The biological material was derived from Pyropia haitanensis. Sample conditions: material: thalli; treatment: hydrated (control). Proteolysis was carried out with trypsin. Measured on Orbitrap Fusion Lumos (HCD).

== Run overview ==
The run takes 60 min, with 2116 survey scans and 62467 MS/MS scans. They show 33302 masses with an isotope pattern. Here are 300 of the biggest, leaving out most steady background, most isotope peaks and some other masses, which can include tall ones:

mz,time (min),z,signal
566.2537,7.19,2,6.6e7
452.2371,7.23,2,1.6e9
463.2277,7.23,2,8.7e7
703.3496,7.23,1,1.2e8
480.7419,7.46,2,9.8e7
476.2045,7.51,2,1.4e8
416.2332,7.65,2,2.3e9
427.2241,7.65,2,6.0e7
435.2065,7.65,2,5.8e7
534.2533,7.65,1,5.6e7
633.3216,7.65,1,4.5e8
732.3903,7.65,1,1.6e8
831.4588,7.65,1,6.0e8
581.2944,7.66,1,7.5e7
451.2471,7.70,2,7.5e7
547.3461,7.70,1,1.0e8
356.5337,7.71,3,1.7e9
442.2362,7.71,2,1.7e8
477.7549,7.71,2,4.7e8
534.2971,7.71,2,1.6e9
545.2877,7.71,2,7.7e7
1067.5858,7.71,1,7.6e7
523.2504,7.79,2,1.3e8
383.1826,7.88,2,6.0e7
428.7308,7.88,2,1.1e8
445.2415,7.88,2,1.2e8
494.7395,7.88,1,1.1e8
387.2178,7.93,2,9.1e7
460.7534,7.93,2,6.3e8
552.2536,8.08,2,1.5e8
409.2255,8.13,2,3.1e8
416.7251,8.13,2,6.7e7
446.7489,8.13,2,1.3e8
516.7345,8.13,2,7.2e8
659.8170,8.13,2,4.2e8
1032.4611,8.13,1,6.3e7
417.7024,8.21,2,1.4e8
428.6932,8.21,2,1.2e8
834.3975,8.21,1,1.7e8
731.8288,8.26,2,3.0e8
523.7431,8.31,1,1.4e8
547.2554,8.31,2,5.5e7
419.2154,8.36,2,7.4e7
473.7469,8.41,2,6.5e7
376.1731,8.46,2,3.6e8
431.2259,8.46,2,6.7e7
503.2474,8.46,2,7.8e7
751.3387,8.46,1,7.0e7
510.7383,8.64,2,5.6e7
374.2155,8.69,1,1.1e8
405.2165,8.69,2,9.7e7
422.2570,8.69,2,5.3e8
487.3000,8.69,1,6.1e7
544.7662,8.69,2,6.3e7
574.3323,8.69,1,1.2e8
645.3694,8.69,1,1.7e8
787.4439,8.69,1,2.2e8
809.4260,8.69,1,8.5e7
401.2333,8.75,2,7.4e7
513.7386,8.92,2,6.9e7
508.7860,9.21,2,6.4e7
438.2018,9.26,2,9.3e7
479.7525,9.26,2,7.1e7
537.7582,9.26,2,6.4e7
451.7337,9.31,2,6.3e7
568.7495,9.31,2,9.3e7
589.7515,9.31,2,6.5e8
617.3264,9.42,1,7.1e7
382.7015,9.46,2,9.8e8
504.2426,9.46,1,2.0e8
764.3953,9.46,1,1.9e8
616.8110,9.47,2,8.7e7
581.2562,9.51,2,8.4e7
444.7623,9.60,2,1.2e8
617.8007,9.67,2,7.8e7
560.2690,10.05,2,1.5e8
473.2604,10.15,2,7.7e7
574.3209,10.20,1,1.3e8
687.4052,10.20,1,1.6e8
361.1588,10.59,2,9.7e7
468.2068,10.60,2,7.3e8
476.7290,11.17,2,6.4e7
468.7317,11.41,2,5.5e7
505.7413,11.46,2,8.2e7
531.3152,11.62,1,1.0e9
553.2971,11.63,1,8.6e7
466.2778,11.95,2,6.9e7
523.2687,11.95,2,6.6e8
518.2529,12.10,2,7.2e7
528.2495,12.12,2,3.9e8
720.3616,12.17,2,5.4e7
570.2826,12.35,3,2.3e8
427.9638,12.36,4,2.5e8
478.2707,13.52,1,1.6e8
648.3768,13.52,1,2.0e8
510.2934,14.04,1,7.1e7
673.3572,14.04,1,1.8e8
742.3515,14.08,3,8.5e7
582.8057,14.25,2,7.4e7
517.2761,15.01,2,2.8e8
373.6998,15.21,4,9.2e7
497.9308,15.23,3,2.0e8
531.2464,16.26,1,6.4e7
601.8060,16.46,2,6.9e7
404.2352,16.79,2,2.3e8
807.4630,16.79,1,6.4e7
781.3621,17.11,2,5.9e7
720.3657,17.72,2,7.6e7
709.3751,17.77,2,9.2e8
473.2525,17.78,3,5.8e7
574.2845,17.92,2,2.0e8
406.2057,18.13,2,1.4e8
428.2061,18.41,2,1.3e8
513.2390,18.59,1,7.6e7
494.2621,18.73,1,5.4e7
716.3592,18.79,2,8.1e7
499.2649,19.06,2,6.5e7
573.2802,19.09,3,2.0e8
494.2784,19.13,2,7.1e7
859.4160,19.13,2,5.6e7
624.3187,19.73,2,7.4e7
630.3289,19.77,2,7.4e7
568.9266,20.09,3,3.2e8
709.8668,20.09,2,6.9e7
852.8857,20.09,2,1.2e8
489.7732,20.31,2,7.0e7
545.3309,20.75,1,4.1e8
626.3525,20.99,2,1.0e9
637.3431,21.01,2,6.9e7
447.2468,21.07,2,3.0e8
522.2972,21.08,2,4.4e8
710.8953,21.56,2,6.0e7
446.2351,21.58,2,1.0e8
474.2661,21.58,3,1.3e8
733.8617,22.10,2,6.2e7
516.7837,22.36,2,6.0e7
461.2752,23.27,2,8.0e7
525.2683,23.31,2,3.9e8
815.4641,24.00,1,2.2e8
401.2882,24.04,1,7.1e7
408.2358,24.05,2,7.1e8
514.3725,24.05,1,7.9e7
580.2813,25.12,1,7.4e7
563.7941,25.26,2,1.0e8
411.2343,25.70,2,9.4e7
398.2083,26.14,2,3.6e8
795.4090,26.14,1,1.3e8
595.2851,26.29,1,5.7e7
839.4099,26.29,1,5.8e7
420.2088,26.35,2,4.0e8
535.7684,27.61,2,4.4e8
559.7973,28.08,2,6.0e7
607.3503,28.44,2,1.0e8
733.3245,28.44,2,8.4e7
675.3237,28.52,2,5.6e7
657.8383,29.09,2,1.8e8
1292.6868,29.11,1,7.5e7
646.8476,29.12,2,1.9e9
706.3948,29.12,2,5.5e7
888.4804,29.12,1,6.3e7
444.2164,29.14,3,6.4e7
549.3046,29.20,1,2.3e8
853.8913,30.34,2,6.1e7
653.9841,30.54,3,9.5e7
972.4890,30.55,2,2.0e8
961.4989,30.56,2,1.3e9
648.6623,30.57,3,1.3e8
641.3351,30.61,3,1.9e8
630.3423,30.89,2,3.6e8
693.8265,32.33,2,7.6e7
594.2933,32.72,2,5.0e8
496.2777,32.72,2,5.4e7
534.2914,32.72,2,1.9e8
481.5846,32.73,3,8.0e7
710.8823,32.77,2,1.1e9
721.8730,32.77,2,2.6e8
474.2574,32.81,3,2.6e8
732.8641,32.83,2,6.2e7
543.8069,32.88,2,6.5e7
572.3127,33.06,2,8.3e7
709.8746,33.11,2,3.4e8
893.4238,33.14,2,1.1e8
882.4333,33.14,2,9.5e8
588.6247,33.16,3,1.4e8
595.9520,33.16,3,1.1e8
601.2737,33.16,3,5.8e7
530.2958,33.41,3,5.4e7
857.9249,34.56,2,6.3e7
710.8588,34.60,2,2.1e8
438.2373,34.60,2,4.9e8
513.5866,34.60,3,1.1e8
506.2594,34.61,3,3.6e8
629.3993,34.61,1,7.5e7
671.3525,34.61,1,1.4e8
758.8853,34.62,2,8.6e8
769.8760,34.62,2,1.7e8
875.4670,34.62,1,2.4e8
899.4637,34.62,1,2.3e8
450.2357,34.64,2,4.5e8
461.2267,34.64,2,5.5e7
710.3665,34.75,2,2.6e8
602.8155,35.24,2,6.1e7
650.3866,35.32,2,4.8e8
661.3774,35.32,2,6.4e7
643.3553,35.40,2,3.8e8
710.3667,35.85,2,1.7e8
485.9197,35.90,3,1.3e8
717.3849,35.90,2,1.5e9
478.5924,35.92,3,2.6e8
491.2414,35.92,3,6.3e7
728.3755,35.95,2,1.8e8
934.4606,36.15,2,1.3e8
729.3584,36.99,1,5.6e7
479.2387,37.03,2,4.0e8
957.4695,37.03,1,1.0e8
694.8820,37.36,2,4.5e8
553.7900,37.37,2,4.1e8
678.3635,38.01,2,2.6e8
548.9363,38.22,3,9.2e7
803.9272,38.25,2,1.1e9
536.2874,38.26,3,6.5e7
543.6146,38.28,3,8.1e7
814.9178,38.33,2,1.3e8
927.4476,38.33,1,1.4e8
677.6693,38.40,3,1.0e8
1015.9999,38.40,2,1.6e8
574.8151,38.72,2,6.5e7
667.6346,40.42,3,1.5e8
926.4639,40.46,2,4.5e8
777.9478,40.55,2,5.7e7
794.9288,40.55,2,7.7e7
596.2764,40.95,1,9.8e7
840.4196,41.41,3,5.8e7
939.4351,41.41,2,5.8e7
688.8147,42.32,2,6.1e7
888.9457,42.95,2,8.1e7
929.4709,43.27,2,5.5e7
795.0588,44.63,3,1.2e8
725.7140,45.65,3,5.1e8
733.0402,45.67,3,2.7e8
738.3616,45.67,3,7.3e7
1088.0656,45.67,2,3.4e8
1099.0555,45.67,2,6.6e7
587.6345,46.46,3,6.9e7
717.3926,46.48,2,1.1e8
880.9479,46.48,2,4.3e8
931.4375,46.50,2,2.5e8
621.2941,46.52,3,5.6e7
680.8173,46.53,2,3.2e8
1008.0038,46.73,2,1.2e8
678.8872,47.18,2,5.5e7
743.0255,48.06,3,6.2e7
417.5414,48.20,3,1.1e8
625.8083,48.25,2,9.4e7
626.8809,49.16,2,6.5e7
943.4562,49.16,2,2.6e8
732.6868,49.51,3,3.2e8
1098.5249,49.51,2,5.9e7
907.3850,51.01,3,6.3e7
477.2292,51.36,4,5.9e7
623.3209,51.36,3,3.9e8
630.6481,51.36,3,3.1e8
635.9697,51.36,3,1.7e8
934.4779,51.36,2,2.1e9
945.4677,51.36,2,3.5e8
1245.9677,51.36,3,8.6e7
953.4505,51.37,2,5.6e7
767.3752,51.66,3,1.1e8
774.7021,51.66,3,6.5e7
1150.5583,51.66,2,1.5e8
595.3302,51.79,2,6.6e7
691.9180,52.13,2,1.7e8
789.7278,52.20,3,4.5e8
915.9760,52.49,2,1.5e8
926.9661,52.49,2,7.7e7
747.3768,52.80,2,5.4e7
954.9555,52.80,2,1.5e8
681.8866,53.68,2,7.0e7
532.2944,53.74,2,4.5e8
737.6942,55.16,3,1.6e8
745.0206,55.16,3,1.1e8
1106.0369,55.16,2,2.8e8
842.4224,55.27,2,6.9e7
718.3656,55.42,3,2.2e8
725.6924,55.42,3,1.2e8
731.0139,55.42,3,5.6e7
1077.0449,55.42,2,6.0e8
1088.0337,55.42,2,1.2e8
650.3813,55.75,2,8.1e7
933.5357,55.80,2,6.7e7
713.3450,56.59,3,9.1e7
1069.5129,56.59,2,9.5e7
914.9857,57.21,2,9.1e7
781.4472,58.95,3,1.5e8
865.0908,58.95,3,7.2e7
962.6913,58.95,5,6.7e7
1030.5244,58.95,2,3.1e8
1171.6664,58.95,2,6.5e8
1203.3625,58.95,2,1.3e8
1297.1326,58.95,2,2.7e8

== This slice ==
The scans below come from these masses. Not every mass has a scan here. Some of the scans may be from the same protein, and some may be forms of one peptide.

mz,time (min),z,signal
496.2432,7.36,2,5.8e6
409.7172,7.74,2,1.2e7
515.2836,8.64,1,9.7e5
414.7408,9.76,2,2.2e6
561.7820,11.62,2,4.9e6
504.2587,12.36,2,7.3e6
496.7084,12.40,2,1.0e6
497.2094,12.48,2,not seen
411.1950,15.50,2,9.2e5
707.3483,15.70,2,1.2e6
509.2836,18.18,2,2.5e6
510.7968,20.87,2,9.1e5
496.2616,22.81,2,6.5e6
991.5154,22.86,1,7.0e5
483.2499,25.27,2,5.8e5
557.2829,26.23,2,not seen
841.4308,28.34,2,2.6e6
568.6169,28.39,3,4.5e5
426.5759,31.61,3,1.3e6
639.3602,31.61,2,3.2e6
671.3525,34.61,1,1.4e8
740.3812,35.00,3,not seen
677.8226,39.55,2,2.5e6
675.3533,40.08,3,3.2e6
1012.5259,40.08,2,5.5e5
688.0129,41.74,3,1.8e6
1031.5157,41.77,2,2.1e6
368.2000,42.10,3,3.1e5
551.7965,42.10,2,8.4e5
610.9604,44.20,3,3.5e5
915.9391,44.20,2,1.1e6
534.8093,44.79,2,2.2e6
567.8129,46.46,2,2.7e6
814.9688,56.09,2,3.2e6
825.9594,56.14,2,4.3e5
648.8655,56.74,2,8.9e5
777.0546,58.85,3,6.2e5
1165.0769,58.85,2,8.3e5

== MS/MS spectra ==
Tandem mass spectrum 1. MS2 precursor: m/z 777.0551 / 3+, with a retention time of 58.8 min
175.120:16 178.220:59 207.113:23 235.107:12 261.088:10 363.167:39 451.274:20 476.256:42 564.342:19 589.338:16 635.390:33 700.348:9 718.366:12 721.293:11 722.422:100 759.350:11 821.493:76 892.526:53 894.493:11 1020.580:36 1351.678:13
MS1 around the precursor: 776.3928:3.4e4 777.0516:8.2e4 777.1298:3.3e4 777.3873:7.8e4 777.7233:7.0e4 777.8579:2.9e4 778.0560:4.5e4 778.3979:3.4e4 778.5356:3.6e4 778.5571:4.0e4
Interpretation: SFQLIEMEDSEQAVSALYLR (prob. 0.99)
Assignments:
175.120,y1
207.113,a2
235.107,b2
363.167,b3
451.274,y3
476.256,b4
564.342,y4
589.338,b5
635.390,y5
718.366,b6
722.422,y6
821.493,y7
892.526,y8
1020.580,y9
1351.678,y12

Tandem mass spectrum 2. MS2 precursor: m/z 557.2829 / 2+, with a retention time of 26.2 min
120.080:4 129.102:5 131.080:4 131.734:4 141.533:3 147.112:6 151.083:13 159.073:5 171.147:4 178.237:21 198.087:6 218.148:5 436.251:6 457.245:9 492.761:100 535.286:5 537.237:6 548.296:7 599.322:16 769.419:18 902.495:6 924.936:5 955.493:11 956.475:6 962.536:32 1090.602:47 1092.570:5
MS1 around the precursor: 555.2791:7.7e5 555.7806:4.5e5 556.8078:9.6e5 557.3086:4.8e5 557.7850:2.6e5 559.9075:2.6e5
Interpretation: ASGEGIYFAAK (prob. 0.99)
Assignments:
120.080,imm(F)
129.102,y1-H2O
131.080,a2
147.112,y1
159.073,b2
198.087,b3-H2O
218.148,y2
436.251,y4
599.322,y5
769.419,y7
955.493,y9

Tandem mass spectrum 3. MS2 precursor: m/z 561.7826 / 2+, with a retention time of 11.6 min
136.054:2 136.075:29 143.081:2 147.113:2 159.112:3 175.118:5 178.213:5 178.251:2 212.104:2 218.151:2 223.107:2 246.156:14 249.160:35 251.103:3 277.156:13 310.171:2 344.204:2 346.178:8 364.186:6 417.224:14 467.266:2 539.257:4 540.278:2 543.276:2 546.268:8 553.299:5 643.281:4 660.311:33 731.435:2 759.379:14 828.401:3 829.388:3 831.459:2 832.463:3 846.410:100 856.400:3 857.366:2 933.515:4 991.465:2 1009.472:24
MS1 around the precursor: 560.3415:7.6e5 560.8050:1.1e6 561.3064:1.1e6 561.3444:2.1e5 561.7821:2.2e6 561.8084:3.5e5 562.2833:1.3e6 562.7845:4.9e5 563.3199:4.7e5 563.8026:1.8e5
Interpretation: IYSVNEGNAR (prob. 0.99)
Assignments:
136.075,imm(Y)
175.118,y1
223.107,internal YS-CO
246.156,y2
249.160,a2
251.103,internal YS
277.156,b2
346.178,b3-H2O
364.186,b3
417.224,y4
546.268,y5
643.281,y6-NH3
660.311,y6
759.379,y7
828.401,y8-H2O
829.388,y8-NH3
846.410,y8
991.465,y9-H2O
1009.472,y9

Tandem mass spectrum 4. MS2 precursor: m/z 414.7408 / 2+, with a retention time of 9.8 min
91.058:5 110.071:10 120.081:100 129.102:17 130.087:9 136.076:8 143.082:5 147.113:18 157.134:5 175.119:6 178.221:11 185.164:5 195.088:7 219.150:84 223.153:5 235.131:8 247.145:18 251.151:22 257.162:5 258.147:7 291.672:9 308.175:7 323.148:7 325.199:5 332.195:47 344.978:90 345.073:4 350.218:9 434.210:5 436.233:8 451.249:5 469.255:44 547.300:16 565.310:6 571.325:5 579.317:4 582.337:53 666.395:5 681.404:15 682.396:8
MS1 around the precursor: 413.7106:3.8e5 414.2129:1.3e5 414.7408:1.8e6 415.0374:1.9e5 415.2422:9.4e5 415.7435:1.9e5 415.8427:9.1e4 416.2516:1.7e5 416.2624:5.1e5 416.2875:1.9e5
Interpretation: FVLHGQK (prob. 0.99)
Assignments:
110.071,imm(H)
120.081,imm(F)
129.102,y1-H2O
130.087,y1-NH3
147.113,y1
195.088,internal HG
219.150,a2
235.131,y4++
247.145,b2
251.151,internal LH
257.162,y2-H2O
258.147,y2-NH3
291.672,y5++
308.175,internal LHG
323.148,internal HGQ
332.195,y3
350.218,internal VLH
436.233,internal LHGQ
469.255,y4
565.310,y5-NH3
582.337,y5
681.404,y6

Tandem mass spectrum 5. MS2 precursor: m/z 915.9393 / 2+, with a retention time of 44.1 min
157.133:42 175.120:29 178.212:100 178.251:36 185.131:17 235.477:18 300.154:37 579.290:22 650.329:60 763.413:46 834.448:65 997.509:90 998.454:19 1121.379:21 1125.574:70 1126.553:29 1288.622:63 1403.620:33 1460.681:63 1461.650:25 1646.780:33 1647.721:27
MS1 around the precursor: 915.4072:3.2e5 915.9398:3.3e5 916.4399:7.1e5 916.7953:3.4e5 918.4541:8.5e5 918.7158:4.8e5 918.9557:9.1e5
Interpretation: AIDAGDYQYAIAFQER (prob. 0.99)
Assignments:
157.133,a2
175.120,y1
185.131,b2
300.154,b3
579.290,y4
650.329,y5
763.413,y6
834.448,y7
997.509,y8
1125.574,y9
1288.622,y10
1460.681,y12

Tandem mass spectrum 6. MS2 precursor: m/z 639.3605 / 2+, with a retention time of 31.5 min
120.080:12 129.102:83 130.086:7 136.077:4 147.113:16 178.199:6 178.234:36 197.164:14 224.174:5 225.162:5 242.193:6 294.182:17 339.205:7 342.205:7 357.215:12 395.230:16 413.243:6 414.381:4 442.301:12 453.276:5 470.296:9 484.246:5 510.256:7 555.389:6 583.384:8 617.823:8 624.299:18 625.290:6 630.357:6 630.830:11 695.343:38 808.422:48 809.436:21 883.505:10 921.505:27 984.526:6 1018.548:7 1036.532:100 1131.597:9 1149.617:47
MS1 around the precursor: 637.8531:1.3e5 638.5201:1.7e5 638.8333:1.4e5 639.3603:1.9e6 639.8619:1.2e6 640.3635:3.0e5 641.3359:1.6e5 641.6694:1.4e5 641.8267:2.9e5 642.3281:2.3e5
Interpretation: KLDIIANDTFK (prob. 0.99)
Assignments:
120.080,imm(F)
129.102,y1-H2O
130.086,y1-NH3
147.113,y1
224.174,b2-H2O
225.162,b2-NH3
294.182,y2
339.205,b3-H2O
342.205,internal LDI
357.215,b3
395.230,y3
413.243,internal DIIA
442.301,a4
453.276,b4-NH3
470.296,b4
510.256,y4
555.389,a5
583.384,b5
624.299,y5
630.357,parent-H2O++
695.343,y6
808.422,y7
921.505,y8
984.526,b9
1036.532,y9
1131.597,b10
1149.617,y10

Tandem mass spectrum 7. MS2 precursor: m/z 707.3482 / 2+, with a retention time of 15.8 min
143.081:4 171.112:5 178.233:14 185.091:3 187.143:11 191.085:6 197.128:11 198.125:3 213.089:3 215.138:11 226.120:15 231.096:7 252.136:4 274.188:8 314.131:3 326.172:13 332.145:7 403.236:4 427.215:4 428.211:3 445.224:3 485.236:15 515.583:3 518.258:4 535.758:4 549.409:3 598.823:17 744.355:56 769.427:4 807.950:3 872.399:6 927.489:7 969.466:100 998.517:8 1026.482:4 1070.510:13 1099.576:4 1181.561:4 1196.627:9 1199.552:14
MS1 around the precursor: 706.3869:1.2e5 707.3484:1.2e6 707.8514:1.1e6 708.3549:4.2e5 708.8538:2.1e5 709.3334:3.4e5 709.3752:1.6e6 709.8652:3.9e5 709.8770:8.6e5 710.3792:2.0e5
Interpretation: LTETPQPEDEVR (prob. 0.99)
Assignments:
187.143,a2
197.128,b2-H2O
198.125,internal PQ-CO
213.089,internal TE-H2O
215.138,b2
226.120,internal PQ
231.096,internal TE
274.188,y2
326.172,b3-H2O
332.145,internal TET
403.236,y3
427.215,b4-H2O
445.224,b4
485.236,y8++
518.258,y4
535.758,y9++
744.355,y6
872.399,y7
969.466,y8
1070.510,y9
1181.561,y10-H2O
1199.552,y10

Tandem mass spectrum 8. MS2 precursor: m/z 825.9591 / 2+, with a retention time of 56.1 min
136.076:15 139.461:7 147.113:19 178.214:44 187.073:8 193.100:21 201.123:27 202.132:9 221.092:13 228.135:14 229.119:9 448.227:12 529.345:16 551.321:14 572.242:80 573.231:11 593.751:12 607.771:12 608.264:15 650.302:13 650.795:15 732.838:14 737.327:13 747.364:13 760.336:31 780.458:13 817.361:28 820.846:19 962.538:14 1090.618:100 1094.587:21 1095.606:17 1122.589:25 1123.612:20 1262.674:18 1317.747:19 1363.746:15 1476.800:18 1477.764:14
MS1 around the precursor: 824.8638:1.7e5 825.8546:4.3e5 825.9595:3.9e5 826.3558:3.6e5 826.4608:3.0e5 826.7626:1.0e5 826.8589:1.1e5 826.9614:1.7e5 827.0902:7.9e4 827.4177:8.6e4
Interpretation: GYLNLPSEIIPATLK with a sodium ion in place of a proton (+21.982 Da) (unlocalised) (prob. 0.40)
Assignments:
136.076,imm(Y)
147.113,y1
193.100,a2
221.092,b2
448.227,b4
1090.618,y10
1094.587,a10
1122.589,b10
1317.747,y12

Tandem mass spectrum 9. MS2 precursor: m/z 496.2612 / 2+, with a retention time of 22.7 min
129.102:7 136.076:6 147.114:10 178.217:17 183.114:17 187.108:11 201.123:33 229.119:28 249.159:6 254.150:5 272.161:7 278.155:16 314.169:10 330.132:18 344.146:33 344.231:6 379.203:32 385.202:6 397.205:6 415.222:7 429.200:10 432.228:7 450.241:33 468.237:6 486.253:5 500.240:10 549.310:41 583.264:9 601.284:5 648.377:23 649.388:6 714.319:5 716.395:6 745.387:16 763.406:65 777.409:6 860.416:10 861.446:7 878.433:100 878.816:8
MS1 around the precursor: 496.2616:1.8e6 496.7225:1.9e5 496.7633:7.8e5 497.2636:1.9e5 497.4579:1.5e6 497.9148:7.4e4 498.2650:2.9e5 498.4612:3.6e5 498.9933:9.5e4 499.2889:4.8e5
Interpretation: IDDVVATMK (prob. 0.99)
Assignments:
129.102,y1-H2O
147.114,y1
201.123,a2
229.119,b2
254.150,internal VAT-H2O
272.161,internal VAT
278.155,y2
330.132,internal DDV
344.146,b3
379.203,y3
429.200,internal DDVV
432.228,y4-H2O
450.241,y4
549.310,y5
648.377,y6
763.406,y7
860.416,y8-H2O
878.433,y8

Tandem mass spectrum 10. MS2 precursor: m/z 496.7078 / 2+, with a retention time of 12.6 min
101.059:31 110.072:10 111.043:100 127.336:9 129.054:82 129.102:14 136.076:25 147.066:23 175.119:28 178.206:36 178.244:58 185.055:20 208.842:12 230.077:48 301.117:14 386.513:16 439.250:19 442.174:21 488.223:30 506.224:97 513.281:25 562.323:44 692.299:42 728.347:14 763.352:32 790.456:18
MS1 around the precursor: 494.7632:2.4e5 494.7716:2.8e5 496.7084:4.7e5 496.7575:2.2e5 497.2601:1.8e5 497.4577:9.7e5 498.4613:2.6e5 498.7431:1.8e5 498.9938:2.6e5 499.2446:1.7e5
Interpretation: DNAWSEDR (prob. 0.80)
Assignments:
175.119,y1
230.077,b2
301.117,b3
506.224,y4
692.299,y5
763.352,y6

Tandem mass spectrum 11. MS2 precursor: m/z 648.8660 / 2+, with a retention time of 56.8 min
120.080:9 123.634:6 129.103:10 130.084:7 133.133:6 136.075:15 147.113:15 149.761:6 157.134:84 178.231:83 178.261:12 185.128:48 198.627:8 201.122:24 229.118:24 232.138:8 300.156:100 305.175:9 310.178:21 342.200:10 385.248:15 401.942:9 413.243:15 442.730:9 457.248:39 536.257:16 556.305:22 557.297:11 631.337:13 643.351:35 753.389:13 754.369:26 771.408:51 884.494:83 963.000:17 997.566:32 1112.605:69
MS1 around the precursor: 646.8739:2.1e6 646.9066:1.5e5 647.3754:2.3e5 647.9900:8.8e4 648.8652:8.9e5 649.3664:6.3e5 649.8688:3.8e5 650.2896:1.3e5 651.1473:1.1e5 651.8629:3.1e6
Interpretation: ALDILQSVFYK (prob. 0.99)
Assignments:
120.080,imm(F)
129.103,y1-H2O
130.084,y1-NH3
136.075,imm(Y)
147.113,y1
157.134,a2
185.128,b2
229.118,internal LD
300.156,b3
310.178,y2
385.248,a4
413.243,b4
457.248,y3
556.305,y4
643.351,y5
753.389,y6-H2O
754.369,y6-NH3
771.408,y6
884.494,y7
997.566,y8
1112.605,y9

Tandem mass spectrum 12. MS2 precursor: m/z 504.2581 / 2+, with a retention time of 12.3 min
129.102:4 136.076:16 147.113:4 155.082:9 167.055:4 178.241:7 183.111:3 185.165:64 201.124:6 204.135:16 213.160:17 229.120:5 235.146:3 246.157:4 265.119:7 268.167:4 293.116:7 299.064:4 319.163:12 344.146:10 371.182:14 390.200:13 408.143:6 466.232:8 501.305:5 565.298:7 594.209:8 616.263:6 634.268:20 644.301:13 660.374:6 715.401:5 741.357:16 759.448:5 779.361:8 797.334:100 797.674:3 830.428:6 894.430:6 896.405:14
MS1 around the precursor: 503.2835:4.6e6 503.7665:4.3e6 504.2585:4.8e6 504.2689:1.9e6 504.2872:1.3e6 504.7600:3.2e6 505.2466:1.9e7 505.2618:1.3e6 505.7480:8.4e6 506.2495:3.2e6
Compared with scan 9, this peptide measures about 15.99 Da heavier. Recurring here: scan 9's b2, b3 and y1. Shifted by that mass: scan 9's y4 to 466.232, y5 to 565.298, y8 to 894.430.
Interpretation: IDDVVATM(ox)K (prob. 0.90)
Assignments:
129.102,y1-H2O
147.113,y1
201.124,a2
229.120,b2
344.146,b3
390.200,y7++
466.232,y4
501.305,y5-CH4SO
565.298,y5
715.401,y7-CH4SO
830.428,y8-CH4SO
894.430,y8

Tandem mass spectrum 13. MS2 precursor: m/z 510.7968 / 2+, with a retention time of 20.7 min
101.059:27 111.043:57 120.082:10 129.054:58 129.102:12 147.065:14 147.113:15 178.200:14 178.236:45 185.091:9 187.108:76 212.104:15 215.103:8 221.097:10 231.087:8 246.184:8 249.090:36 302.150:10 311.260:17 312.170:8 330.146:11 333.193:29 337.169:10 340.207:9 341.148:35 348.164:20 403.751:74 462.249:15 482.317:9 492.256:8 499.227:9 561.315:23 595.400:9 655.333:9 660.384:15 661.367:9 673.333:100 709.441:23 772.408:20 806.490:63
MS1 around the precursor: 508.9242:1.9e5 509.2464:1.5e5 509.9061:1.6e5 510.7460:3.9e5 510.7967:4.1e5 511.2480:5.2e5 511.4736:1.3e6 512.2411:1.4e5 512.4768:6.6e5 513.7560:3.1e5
Interpretation: DVPNLHVVK (prob. 0.90)
Assignments:
129.102,y1-H2O
147.113,y1
187.108,a2
215.103,b2
246.184,y2
403.751,y7++
462.249,internal PNLH
482.317,y4
561.315,internal PNLHV
595.400,y5
660.384,internal PNLHVV
709.441,y6
806.490,y7

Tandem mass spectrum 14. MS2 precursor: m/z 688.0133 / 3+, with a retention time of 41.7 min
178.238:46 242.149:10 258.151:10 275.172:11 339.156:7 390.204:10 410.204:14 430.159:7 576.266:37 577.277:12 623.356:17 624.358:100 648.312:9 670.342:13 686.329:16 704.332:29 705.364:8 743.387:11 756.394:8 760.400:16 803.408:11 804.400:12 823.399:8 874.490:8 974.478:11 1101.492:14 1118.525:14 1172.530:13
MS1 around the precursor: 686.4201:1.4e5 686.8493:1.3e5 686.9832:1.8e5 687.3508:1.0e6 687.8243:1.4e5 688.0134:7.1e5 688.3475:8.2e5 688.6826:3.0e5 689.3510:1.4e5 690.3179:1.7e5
Interpretation: AGIANLYGLAGSGNVQGEDQK (prob. 0.90)
Assignments:
242.149,b3
258.151,y2-NH3
275.172,y2
390.204,y3
410.204,b5-NH3
430.159,internal QGED
576.266,y5
704.332,y6
743.387,b8-NH3
760.400,b8
803.408,y7
974.478,y9
1101.492,y11-NH3
1118.525,y11
1172.530,y12-NH3

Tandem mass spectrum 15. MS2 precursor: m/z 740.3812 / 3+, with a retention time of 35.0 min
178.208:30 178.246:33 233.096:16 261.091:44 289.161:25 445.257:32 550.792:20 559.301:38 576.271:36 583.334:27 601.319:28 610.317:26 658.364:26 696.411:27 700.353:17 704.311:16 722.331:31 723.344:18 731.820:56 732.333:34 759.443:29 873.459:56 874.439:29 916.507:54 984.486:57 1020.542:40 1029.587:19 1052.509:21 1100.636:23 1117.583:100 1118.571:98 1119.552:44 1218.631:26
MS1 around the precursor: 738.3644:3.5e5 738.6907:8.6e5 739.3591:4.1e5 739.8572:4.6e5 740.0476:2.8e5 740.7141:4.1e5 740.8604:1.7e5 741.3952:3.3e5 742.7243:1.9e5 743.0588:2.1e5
Interpretation: RAGIANLYGLAGSGNVQGEDQK with an M+1 precursor (prob. 0.90)
Assignments:
576.271,y5
583.334,b6
696.411,b7
704.311,y6
916.507,b9
1029.587,b10
1100.636,b11

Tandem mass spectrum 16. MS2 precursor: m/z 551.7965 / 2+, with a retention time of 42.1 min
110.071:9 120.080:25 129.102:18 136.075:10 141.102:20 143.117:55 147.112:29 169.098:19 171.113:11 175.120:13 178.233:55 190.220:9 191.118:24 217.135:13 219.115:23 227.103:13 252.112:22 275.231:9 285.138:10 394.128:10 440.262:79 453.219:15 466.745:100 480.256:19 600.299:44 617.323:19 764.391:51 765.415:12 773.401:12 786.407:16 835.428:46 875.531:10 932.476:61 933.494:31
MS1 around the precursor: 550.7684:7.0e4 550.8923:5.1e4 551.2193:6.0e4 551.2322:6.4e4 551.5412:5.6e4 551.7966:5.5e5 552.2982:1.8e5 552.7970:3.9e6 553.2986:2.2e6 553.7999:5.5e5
Interpretation: AVPAFHFWK (prob. 0.99)
Assignments:
110.071,imm(H)
120.080,imm(F)
129.102,y1-H2O
141.102,internal PA-CO
143.117,a2
147.112,y1
169.098,internal PA
171.113,b2
191.118,internal AF-CO
219.115,internal AF
285.138,internal FH
466.745,y7++
480.256,y3
600.299,y4-NH3
617.323,y4
764.391,y5
835.428,y6
932.476,y7

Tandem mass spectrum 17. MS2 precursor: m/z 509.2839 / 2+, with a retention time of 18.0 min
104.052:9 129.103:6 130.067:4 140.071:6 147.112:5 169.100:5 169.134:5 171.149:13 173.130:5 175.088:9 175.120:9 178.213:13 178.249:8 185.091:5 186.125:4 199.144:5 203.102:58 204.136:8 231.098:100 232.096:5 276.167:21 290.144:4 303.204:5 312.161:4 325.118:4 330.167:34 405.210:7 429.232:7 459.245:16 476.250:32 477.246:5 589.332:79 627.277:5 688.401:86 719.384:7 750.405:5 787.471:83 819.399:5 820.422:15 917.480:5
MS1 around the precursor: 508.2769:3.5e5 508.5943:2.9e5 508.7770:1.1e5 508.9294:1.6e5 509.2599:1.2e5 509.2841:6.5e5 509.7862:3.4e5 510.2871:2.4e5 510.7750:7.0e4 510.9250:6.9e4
Interpretation: TEVVLAETR (prob. 0.99)
Assignments:
171.149,internal VV-CO
175.120,y1
199.144,internal VV
203.102,a2
231.098,b2
276.167,y2
330.167,b3
405.210,y3
429.232,b4
476.250,y4
589.332,y5
688.401,y6
787.471,y7

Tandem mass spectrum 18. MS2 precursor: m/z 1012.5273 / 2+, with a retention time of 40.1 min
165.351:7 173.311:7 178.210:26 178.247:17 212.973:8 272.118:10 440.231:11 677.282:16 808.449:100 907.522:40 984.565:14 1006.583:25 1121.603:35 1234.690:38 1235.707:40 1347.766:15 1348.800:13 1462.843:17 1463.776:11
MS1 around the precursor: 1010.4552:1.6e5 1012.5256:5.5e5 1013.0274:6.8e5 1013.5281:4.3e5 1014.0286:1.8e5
Interpretation: STTGSQDILDVVPTGIHQR (prob. 0.90)
Assignments:
440.231,y3
677.282,b7
808.449,y7
907.522,y8
1006.583,y9
1121.603,y10
1234.690,y11
1347.766,y12

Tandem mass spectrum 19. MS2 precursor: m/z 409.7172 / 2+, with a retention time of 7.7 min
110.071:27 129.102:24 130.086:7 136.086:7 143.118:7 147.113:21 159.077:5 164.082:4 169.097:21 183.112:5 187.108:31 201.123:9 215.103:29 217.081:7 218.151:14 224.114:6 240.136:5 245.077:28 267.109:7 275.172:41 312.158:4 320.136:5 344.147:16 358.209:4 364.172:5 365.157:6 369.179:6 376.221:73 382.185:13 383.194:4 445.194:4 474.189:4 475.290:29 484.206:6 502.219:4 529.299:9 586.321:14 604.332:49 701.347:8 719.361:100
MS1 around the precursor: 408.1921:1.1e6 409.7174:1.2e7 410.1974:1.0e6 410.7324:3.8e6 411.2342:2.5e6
Interpretation: VDEVTGAK (prob. 0.99)
Assignments:
129.102,y1-H2O
130.086,y1-NH3
147.113,y1
159.077,internal TG
187.108,a2
201.123,y2-NH3
215.103,b2
217.081,internal DE-CO
218.151,y2
245.077,internal DE
275.172,y3
344.147,b3
358.209,y4-H2O
376.221,y4
445.194,internal DEVT
475.290,y5
586.321,y6-H2O
604.332,y6
701.347,y7-H2O
719.361,y7

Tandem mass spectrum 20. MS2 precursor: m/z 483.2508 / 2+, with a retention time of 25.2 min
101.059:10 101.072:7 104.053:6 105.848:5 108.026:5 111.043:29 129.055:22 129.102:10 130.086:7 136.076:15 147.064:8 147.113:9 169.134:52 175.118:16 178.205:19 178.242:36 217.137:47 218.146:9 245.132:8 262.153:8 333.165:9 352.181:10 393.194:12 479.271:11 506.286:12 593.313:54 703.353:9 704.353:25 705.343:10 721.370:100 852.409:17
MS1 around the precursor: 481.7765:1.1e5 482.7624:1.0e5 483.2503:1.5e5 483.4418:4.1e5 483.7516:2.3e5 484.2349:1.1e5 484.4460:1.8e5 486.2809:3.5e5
Interpretation: LMQSLMSR (prob. 0.99)
Assignments:
101.072,imm(Q)
104.053,imm(M)
175.118,y1
217.137,a2
245.132,b2
262.153,y2
352.181,y6-H2O++
393.194,y3
506.286,y4
593.313,y5
703.353,y6-H2O
704.353,b6
721.370,y6
852.409,y7

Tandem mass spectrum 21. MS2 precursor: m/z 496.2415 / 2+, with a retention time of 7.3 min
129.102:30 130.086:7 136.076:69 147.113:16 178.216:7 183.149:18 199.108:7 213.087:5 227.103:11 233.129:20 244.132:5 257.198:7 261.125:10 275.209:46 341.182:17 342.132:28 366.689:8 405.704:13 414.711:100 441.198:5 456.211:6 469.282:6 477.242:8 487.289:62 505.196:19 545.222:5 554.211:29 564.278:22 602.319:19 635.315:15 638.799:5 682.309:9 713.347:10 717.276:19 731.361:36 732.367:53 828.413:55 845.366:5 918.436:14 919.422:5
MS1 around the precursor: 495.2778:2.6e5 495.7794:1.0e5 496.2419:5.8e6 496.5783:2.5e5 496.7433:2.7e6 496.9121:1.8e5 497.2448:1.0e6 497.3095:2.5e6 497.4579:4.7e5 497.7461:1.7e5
Interpretation: YPEDPDKK (prob. 0.99)
Assignments:
129.102,y1-H2O
130.086,y1-NH3
136.076,imm(Y)
147.113,y1
199.108,internal PE-CO
213.087,internal DP
227.103,internal PE
233.129,a2
244.132,internal DK
257.198,y2-H2O
261.125,b2
275.209,y2
341.182,internal PDK
342.132,internal PED
405.704,y7-H2O++
414.711,y7++
456.211,internal DPDK
469.282,y4-H2O
487.289,y4
505.196,b4
554.211,internal PEDPD
602.319,y5
682.309,internal PEDPDK
713.347,y6-H2O
717.276,b6
731.361,y6
828.413,y7
845.366,b7

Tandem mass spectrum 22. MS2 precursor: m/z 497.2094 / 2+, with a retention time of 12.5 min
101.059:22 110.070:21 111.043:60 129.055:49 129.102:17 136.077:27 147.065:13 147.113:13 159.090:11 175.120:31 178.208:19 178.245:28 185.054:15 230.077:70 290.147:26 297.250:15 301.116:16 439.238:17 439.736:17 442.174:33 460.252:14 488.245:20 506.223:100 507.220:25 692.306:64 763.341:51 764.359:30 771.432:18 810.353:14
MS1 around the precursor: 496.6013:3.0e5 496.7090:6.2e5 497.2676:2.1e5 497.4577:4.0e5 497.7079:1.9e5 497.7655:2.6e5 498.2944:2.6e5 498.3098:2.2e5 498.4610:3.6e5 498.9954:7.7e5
Interpretation: DNAWSEDR with an M+1 precursor (prob. 0.99)
Assignments:
159.090,imm(W)
175.120,y1
230.077,b2
290.147,y2
301.116,b3
506.223,y4
692.306,y5
763.341,y6

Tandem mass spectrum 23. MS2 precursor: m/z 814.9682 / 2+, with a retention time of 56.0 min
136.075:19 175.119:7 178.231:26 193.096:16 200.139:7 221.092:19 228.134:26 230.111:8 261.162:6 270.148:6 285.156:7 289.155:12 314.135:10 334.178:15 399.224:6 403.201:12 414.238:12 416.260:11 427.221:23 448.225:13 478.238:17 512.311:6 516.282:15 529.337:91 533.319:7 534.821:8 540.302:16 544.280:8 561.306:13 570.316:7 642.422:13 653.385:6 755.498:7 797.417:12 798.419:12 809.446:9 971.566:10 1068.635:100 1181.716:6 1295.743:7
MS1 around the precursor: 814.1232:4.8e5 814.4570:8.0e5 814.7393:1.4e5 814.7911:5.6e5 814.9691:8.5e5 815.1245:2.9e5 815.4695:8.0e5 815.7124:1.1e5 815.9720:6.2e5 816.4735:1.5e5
Interpretation: GYLNLPSEIIPATLK (prob. 0.99)
Assignments:
136.075,imm(Y)
193.096,a2
200.139,internal LN-CO
221.092,b2
228.134,internal LN
270.148,internal PAT
314.135,internal PSE
334.178,b3
427.221,internal LPSE
448.225,b4
512.311,y5-NH3
529.337,y5
534.821,y10++
540.302,internal PSEII
544.280,b5-NH3
561.306,b5
642.422,y6
755.498,y7
1068.635,y10
1181.716,y11

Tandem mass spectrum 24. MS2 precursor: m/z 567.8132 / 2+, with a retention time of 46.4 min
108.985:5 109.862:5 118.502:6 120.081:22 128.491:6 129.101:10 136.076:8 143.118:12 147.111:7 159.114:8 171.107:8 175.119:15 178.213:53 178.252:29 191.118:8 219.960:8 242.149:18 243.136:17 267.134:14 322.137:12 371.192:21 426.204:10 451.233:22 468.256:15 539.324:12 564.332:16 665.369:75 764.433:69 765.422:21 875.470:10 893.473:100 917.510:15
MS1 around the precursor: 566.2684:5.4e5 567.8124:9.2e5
Interpretation: AGIEVTLFER (prob. 0.99)
Assignments:
120.081,imm(F)
175.119,y1
242.149,b3
243.136,internal IE
371.192,b4
451.233,y3
665.369,y5
764.433,y6
875.470,y7-H2O
893.473,y7

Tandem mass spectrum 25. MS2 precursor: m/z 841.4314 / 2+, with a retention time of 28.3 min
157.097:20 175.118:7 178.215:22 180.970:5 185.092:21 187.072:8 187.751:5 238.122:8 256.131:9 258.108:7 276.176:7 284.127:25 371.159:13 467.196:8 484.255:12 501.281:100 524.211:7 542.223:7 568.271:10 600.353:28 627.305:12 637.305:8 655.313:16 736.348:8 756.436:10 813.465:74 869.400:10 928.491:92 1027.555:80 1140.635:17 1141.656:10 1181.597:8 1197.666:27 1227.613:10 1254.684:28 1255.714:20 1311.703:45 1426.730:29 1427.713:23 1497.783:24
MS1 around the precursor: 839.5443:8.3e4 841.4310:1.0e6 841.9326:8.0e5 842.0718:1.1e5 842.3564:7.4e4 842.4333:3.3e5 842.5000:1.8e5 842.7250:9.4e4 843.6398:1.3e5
Interpretation: SPADGGGLVDGGVVPQTR (prob. 0.99)
Assignments:
157.097,a2
175.118,y1
185.092,b2
187.072,internal AD
238.122,b3-H2O
256.131,b3
284.127,internal PAD
371.159,b4
467.196,b6-H2O
484.255,y4-NH3
501.281,y4
524.211,b7-H2O
542.223,b7
600.353,y5
637.305,b8-H2O
655.313,b8
736.348,b9-H2O
756.436,y7
813.465,y8
869.400,b10
928.491,y9
1027.555,y10
1140.635,y11
1181.597,b14
1197.666,y12
1254.684,y13
1311.703,y14
1426.730,y15
1497.783,y16

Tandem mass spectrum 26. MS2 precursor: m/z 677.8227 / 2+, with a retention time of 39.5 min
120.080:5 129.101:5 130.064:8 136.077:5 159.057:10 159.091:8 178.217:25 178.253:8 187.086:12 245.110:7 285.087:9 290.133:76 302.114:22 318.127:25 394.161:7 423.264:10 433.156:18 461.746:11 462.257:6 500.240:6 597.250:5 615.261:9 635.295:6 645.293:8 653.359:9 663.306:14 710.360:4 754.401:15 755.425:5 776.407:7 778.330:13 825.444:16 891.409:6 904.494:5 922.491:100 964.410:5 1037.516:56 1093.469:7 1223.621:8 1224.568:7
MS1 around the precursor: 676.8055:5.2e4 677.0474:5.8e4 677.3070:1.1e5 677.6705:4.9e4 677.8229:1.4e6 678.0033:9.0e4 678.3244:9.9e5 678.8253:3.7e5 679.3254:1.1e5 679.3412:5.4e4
Interpretation: MWDPATTEYIK (prob. 0.99)
Assignments:
129.101,y1-H2O
136.077,imm(Y)
159.091,imm(W)
290.133,a2
302.114,internal WD
318.127,b2
394.161,internal TEY
423.264,y3
433.156,b3
461.746,y8++
500.240,internal PATTE
653.359,y5
754.401,y6
825.444,y7
904.494,y8-H2O
922.491,y8
1037.516,y9

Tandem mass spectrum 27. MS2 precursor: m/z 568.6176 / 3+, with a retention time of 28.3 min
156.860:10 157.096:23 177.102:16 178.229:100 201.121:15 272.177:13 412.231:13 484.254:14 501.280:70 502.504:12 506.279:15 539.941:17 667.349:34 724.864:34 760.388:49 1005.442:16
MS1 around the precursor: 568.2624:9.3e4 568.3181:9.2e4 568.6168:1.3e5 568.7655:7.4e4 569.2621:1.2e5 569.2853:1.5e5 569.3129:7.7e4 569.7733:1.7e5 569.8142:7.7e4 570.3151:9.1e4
Interpretation: SPADGGGLVDGGVVPQTR with a sodium ion in place of a proton (+21.982 Da) (unlocalised) (prob. 0.40)
Assignments:
157.096,a2
484.254,y4-NH3
501.280,y4
667.349,y14++
724.864,y15++
760.388,y16++
1005.442,b12

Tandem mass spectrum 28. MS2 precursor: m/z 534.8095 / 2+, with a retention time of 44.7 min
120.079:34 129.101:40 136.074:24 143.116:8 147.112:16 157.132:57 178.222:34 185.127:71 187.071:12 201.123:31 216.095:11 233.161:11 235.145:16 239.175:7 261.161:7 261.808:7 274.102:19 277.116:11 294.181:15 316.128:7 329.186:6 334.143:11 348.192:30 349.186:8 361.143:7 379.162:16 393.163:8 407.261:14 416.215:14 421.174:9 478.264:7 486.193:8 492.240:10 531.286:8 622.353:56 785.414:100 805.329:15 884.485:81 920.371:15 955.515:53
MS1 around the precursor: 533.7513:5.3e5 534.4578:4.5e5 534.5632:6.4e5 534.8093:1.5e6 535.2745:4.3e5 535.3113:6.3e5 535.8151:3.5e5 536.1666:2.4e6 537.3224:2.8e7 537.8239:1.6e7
Interpretation: LAVYSQLFK (prob. 0.99)
Assignments:
120.079,imm(F)
129.101,y1-H2O
136.074,imm(Y)
147.112,y1
157.132,a2
185.127,b2
216.095,internal SQ
294.181,y2
379.162,internal YSQ
407.261,y3
478.264,y8++
492.240,internal YSQL
622.353,y5
785.414,y6
884.485,y7
955.515,y8

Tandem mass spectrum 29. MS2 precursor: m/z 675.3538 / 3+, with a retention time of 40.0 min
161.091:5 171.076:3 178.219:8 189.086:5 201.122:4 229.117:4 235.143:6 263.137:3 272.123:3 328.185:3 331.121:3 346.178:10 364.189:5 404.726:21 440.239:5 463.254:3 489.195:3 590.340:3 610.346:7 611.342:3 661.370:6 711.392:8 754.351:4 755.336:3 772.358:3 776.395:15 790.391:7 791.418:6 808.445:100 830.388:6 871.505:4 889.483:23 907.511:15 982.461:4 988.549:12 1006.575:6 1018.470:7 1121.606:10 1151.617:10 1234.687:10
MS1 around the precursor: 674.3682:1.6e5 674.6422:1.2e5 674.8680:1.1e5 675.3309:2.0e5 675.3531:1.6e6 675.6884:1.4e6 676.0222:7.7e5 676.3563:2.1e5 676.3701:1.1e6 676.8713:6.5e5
The same neutral mass as scan 18, at another charge and at about the same time. The peaks in common include scan 18's y3, y7, y8, y9, y10 and y11.
Interpretation: STTGSQDILDVVPTGIHQR (prob. 0.99)
Assignments:
161.091,a2
171.076,b2-H2O
189.086,b2
201.122,internal DI-CO
229.117,internal DI
272.123,b3-H2O
328.185,internal LDV
404.726,y7++
440.239,y3
610.346,y5
711.392,y6
772.358,b8-H2O
791.418,y7-NH3
808.445,y7
907.511,y8
1006.575,y9
1018.470,b10
1121.606,y10
1234.687,y11

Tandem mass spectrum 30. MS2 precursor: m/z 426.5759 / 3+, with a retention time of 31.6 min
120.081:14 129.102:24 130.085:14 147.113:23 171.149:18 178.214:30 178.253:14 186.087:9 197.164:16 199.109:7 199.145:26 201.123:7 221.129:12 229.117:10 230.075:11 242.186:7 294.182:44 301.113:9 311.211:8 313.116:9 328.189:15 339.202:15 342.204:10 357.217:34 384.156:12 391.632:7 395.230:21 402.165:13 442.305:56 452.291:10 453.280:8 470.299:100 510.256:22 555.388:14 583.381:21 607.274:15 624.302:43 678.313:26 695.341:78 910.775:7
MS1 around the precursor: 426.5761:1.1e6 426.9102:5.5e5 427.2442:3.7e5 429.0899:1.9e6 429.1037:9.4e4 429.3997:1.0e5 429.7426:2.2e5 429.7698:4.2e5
Same neutral mass as scan 6, in a different charge state and at about the same time. Shared peaks include that scan's b4, b5, y1, y2, y3, y4, y5 and y6.
Interpretation: KLDIIANDTFK (prob. 0.99)
Assignments:
120.081,imm(F)
129.102,y1-H2O
130.085,y1-NH3
147.113,y1
186.087,internal AN
201.123,internal LD-CO
229.117,internal LD
242.186,b2
294.182,y2
301.113,internal AND
339.202,b3-H2O
342.204,internal LDI
357.217,b3
395.230,y3
402.165,internal ANDT
442.305,a4
452.291,b4-H2O
470.299,b4
510.256,y4
555.388,a5
583.381,b5
607.274,y5-NH3
624.302,y5
678.313,y6-NH3
695.341,y6

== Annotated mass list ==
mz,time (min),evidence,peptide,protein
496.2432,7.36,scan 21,YPEDPDKK,fructose-bisphosphatase (A0A0A1ED22)
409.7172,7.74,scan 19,VDEVTGAK,Uncharacterized protein (A0ACC3BUM6)
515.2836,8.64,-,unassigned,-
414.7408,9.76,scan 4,FVLHGQK,fructose-bisphosphatase (A0A0A1ED22)
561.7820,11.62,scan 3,IYSVNEGNAR,fructose-bisphosphatase (A0A0A1ED22)
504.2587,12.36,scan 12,IDDVVATM(ox)K,Uncharacterized protein (A0ACC3BUM6)
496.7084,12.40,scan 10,DNAWSEDR (uncertain),"Uncharacterized protein (A0ACC3C422), if the peptide is right"
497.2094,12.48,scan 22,DNAWSEDR with an M+1 precursor,Uncharacterized protein (A0ACC3C422)
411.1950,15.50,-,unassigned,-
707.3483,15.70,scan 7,LTETPQPEDEVR,Uncharacterized protein (A0ACC3C422)
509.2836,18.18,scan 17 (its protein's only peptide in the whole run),TEVVLAETR,Uncharacterized protein (A0ACC3CE46) (rests on one peptide)
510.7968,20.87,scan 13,DVPNLHVVK,Uncharacterized protein (A0ACC3C421)
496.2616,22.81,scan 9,IDDVVATMK,Uncharacterized protein (A0ACC3BUM6)
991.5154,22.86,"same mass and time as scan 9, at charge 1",IDDVVATMK,Uncharacterized protein (A0ACC3BUM6)
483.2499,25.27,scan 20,LMQSLMSR,Uncharacterized protein (A0ACC3C421)
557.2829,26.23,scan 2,ASGEGIYFAAK,Uncharacterized protein (A0ACC3BUE5)
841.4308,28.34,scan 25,SPADGGGLVDGGVVPQTR,Uncharacterized protein (A0ACC3CAD2)
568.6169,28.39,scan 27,SPADGGGLVDGGVVPQTR with a sodium ion in place of a proton (+21.982 Da) (unlocalised) (only a guess),"Uncharacterized protein (A0ACC3CAD2), if the peptide is right"
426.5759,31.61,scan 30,KLDIIANDTFK,fructose-bisphosphatase (A0A0A1ED22)
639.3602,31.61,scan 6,KLDIIANDTFK,fructose-bisphosphatase (A0A0A1ED22)
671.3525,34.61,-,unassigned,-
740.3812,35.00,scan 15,RAGIANLYGLAGSGNVQGEDQK with an M+1 precursor,fructose-bisphosphatase (A0A0A1ED22)
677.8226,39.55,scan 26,MWDPATTEYIK,fructose-bisphosphatase (A0A0A1ED22)
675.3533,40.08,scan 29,STTGSQDILDVVPTGIHQR,fructose-bisphosphatase (A0A0A1ED22)
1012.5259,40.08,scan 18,STTGSQDILDVVPTGIHQR,fructose-bisphosphatase (A0A0A1ED22)
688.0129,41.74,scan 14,AGIANLYGLAGSGNVQGEDQK,fructose-bisphosphatase (A0A0A1ED22)
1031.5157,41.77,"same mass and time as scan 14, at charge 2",AGIANLYGLAGSGNVQGEDQK,fructose-bisphosphatase (A0A0A1ED22)
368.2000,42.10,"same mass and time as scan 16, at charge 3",AVPAFHFWK,Uncharacterized protein (A0ACC3BUM6)
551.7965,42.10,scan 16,AVPAFHFWK,Uncharacterized protein (A0ACC3BUM6)
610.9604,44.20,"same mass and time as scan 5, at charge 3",AIDAGDYQYAIAFQER,Uncharacterized protein (A0ACC3BUE5)
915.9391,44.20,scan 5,AIDAGDYQYAIAFQER,Uncharacterized protein (A0ACC3BUE5)
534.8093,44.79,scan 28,LAVYSQLFK,Uncharacterized protein (A0ACC3C421)
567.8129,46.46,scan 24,AGIEVTLFER,Uncharacterized protein (A0ACC3BUE5)
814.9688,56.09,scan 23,GYLNLPSEIIPATLK,Uncharacterized protein (A0ACC3C421)
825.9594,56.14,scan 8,"GYLNLPSEIIPATLK plus a sodium ion in place of a proton (+21.982 Da), site not determined (only a guess)","Uncharacterized protein (A0ACC3C421), if the peptide is right"
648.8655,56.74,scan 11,ALDILQSVFYK,Uncharacterized protein (A0ACC3BUE5)
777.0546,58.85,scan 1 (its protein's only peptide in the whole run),SFQLIEMEDSEQAVSALYLR,Uncharacterized protein (A0ACC3BQS2) (rests on one peptide)
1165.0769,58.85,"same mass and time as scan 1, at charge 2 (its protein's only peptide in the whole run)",SFQLIEMEDSEQAVSALYLR,Uncharacterized protein (A0ACC3BQS2) (rests on one peptide)

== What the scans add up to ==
- Scans 2, 5, 11 and 24: 4 peptides of Uncharacterized protein (I4F81_003665, A0ACC3BUE5, Pyropia yezoensis). These scans cover residues 86-95, 232-247, 352-362 and 405-415 of its 477 residues.
- Scans 3, 4, 6, 14, 15, 18, 21, 26, 29 and 30: 8 peptides of fructose-bisphosphatase (A0A0A1ED22, Pyropia haitanensis). These scans cover residues 36-42, 71-103, 235-255, 259-266 and 323-341 of its 366 residues.
- Scans 7 and 22: 2 peptides of Uncharacterized protein (I4F81_007402, A0ACC3C422, Pyropia yezoensis). These scans cover residues 180-191 and 261-268 of its 268 residues. Scan 10 may belong here too.
- Scans 9, 12, 16 and 19: 3 peptides of Uncharacterized protein (I4F81_004241, A0ACC3BUM6, Pyropia yezoensis). These scans cover residues 117-125 and 130-146 of its 149 residues.
- Scans 13, 20, 23 and 28: 4 peptides of Uncharacterized protein (I4F81_007243, A0ACC3C421, Pyropia yezoensis). These scans cover residues 9-17, 37-53 and 79-93 of its 105 residues. Scan 8 may belong here too.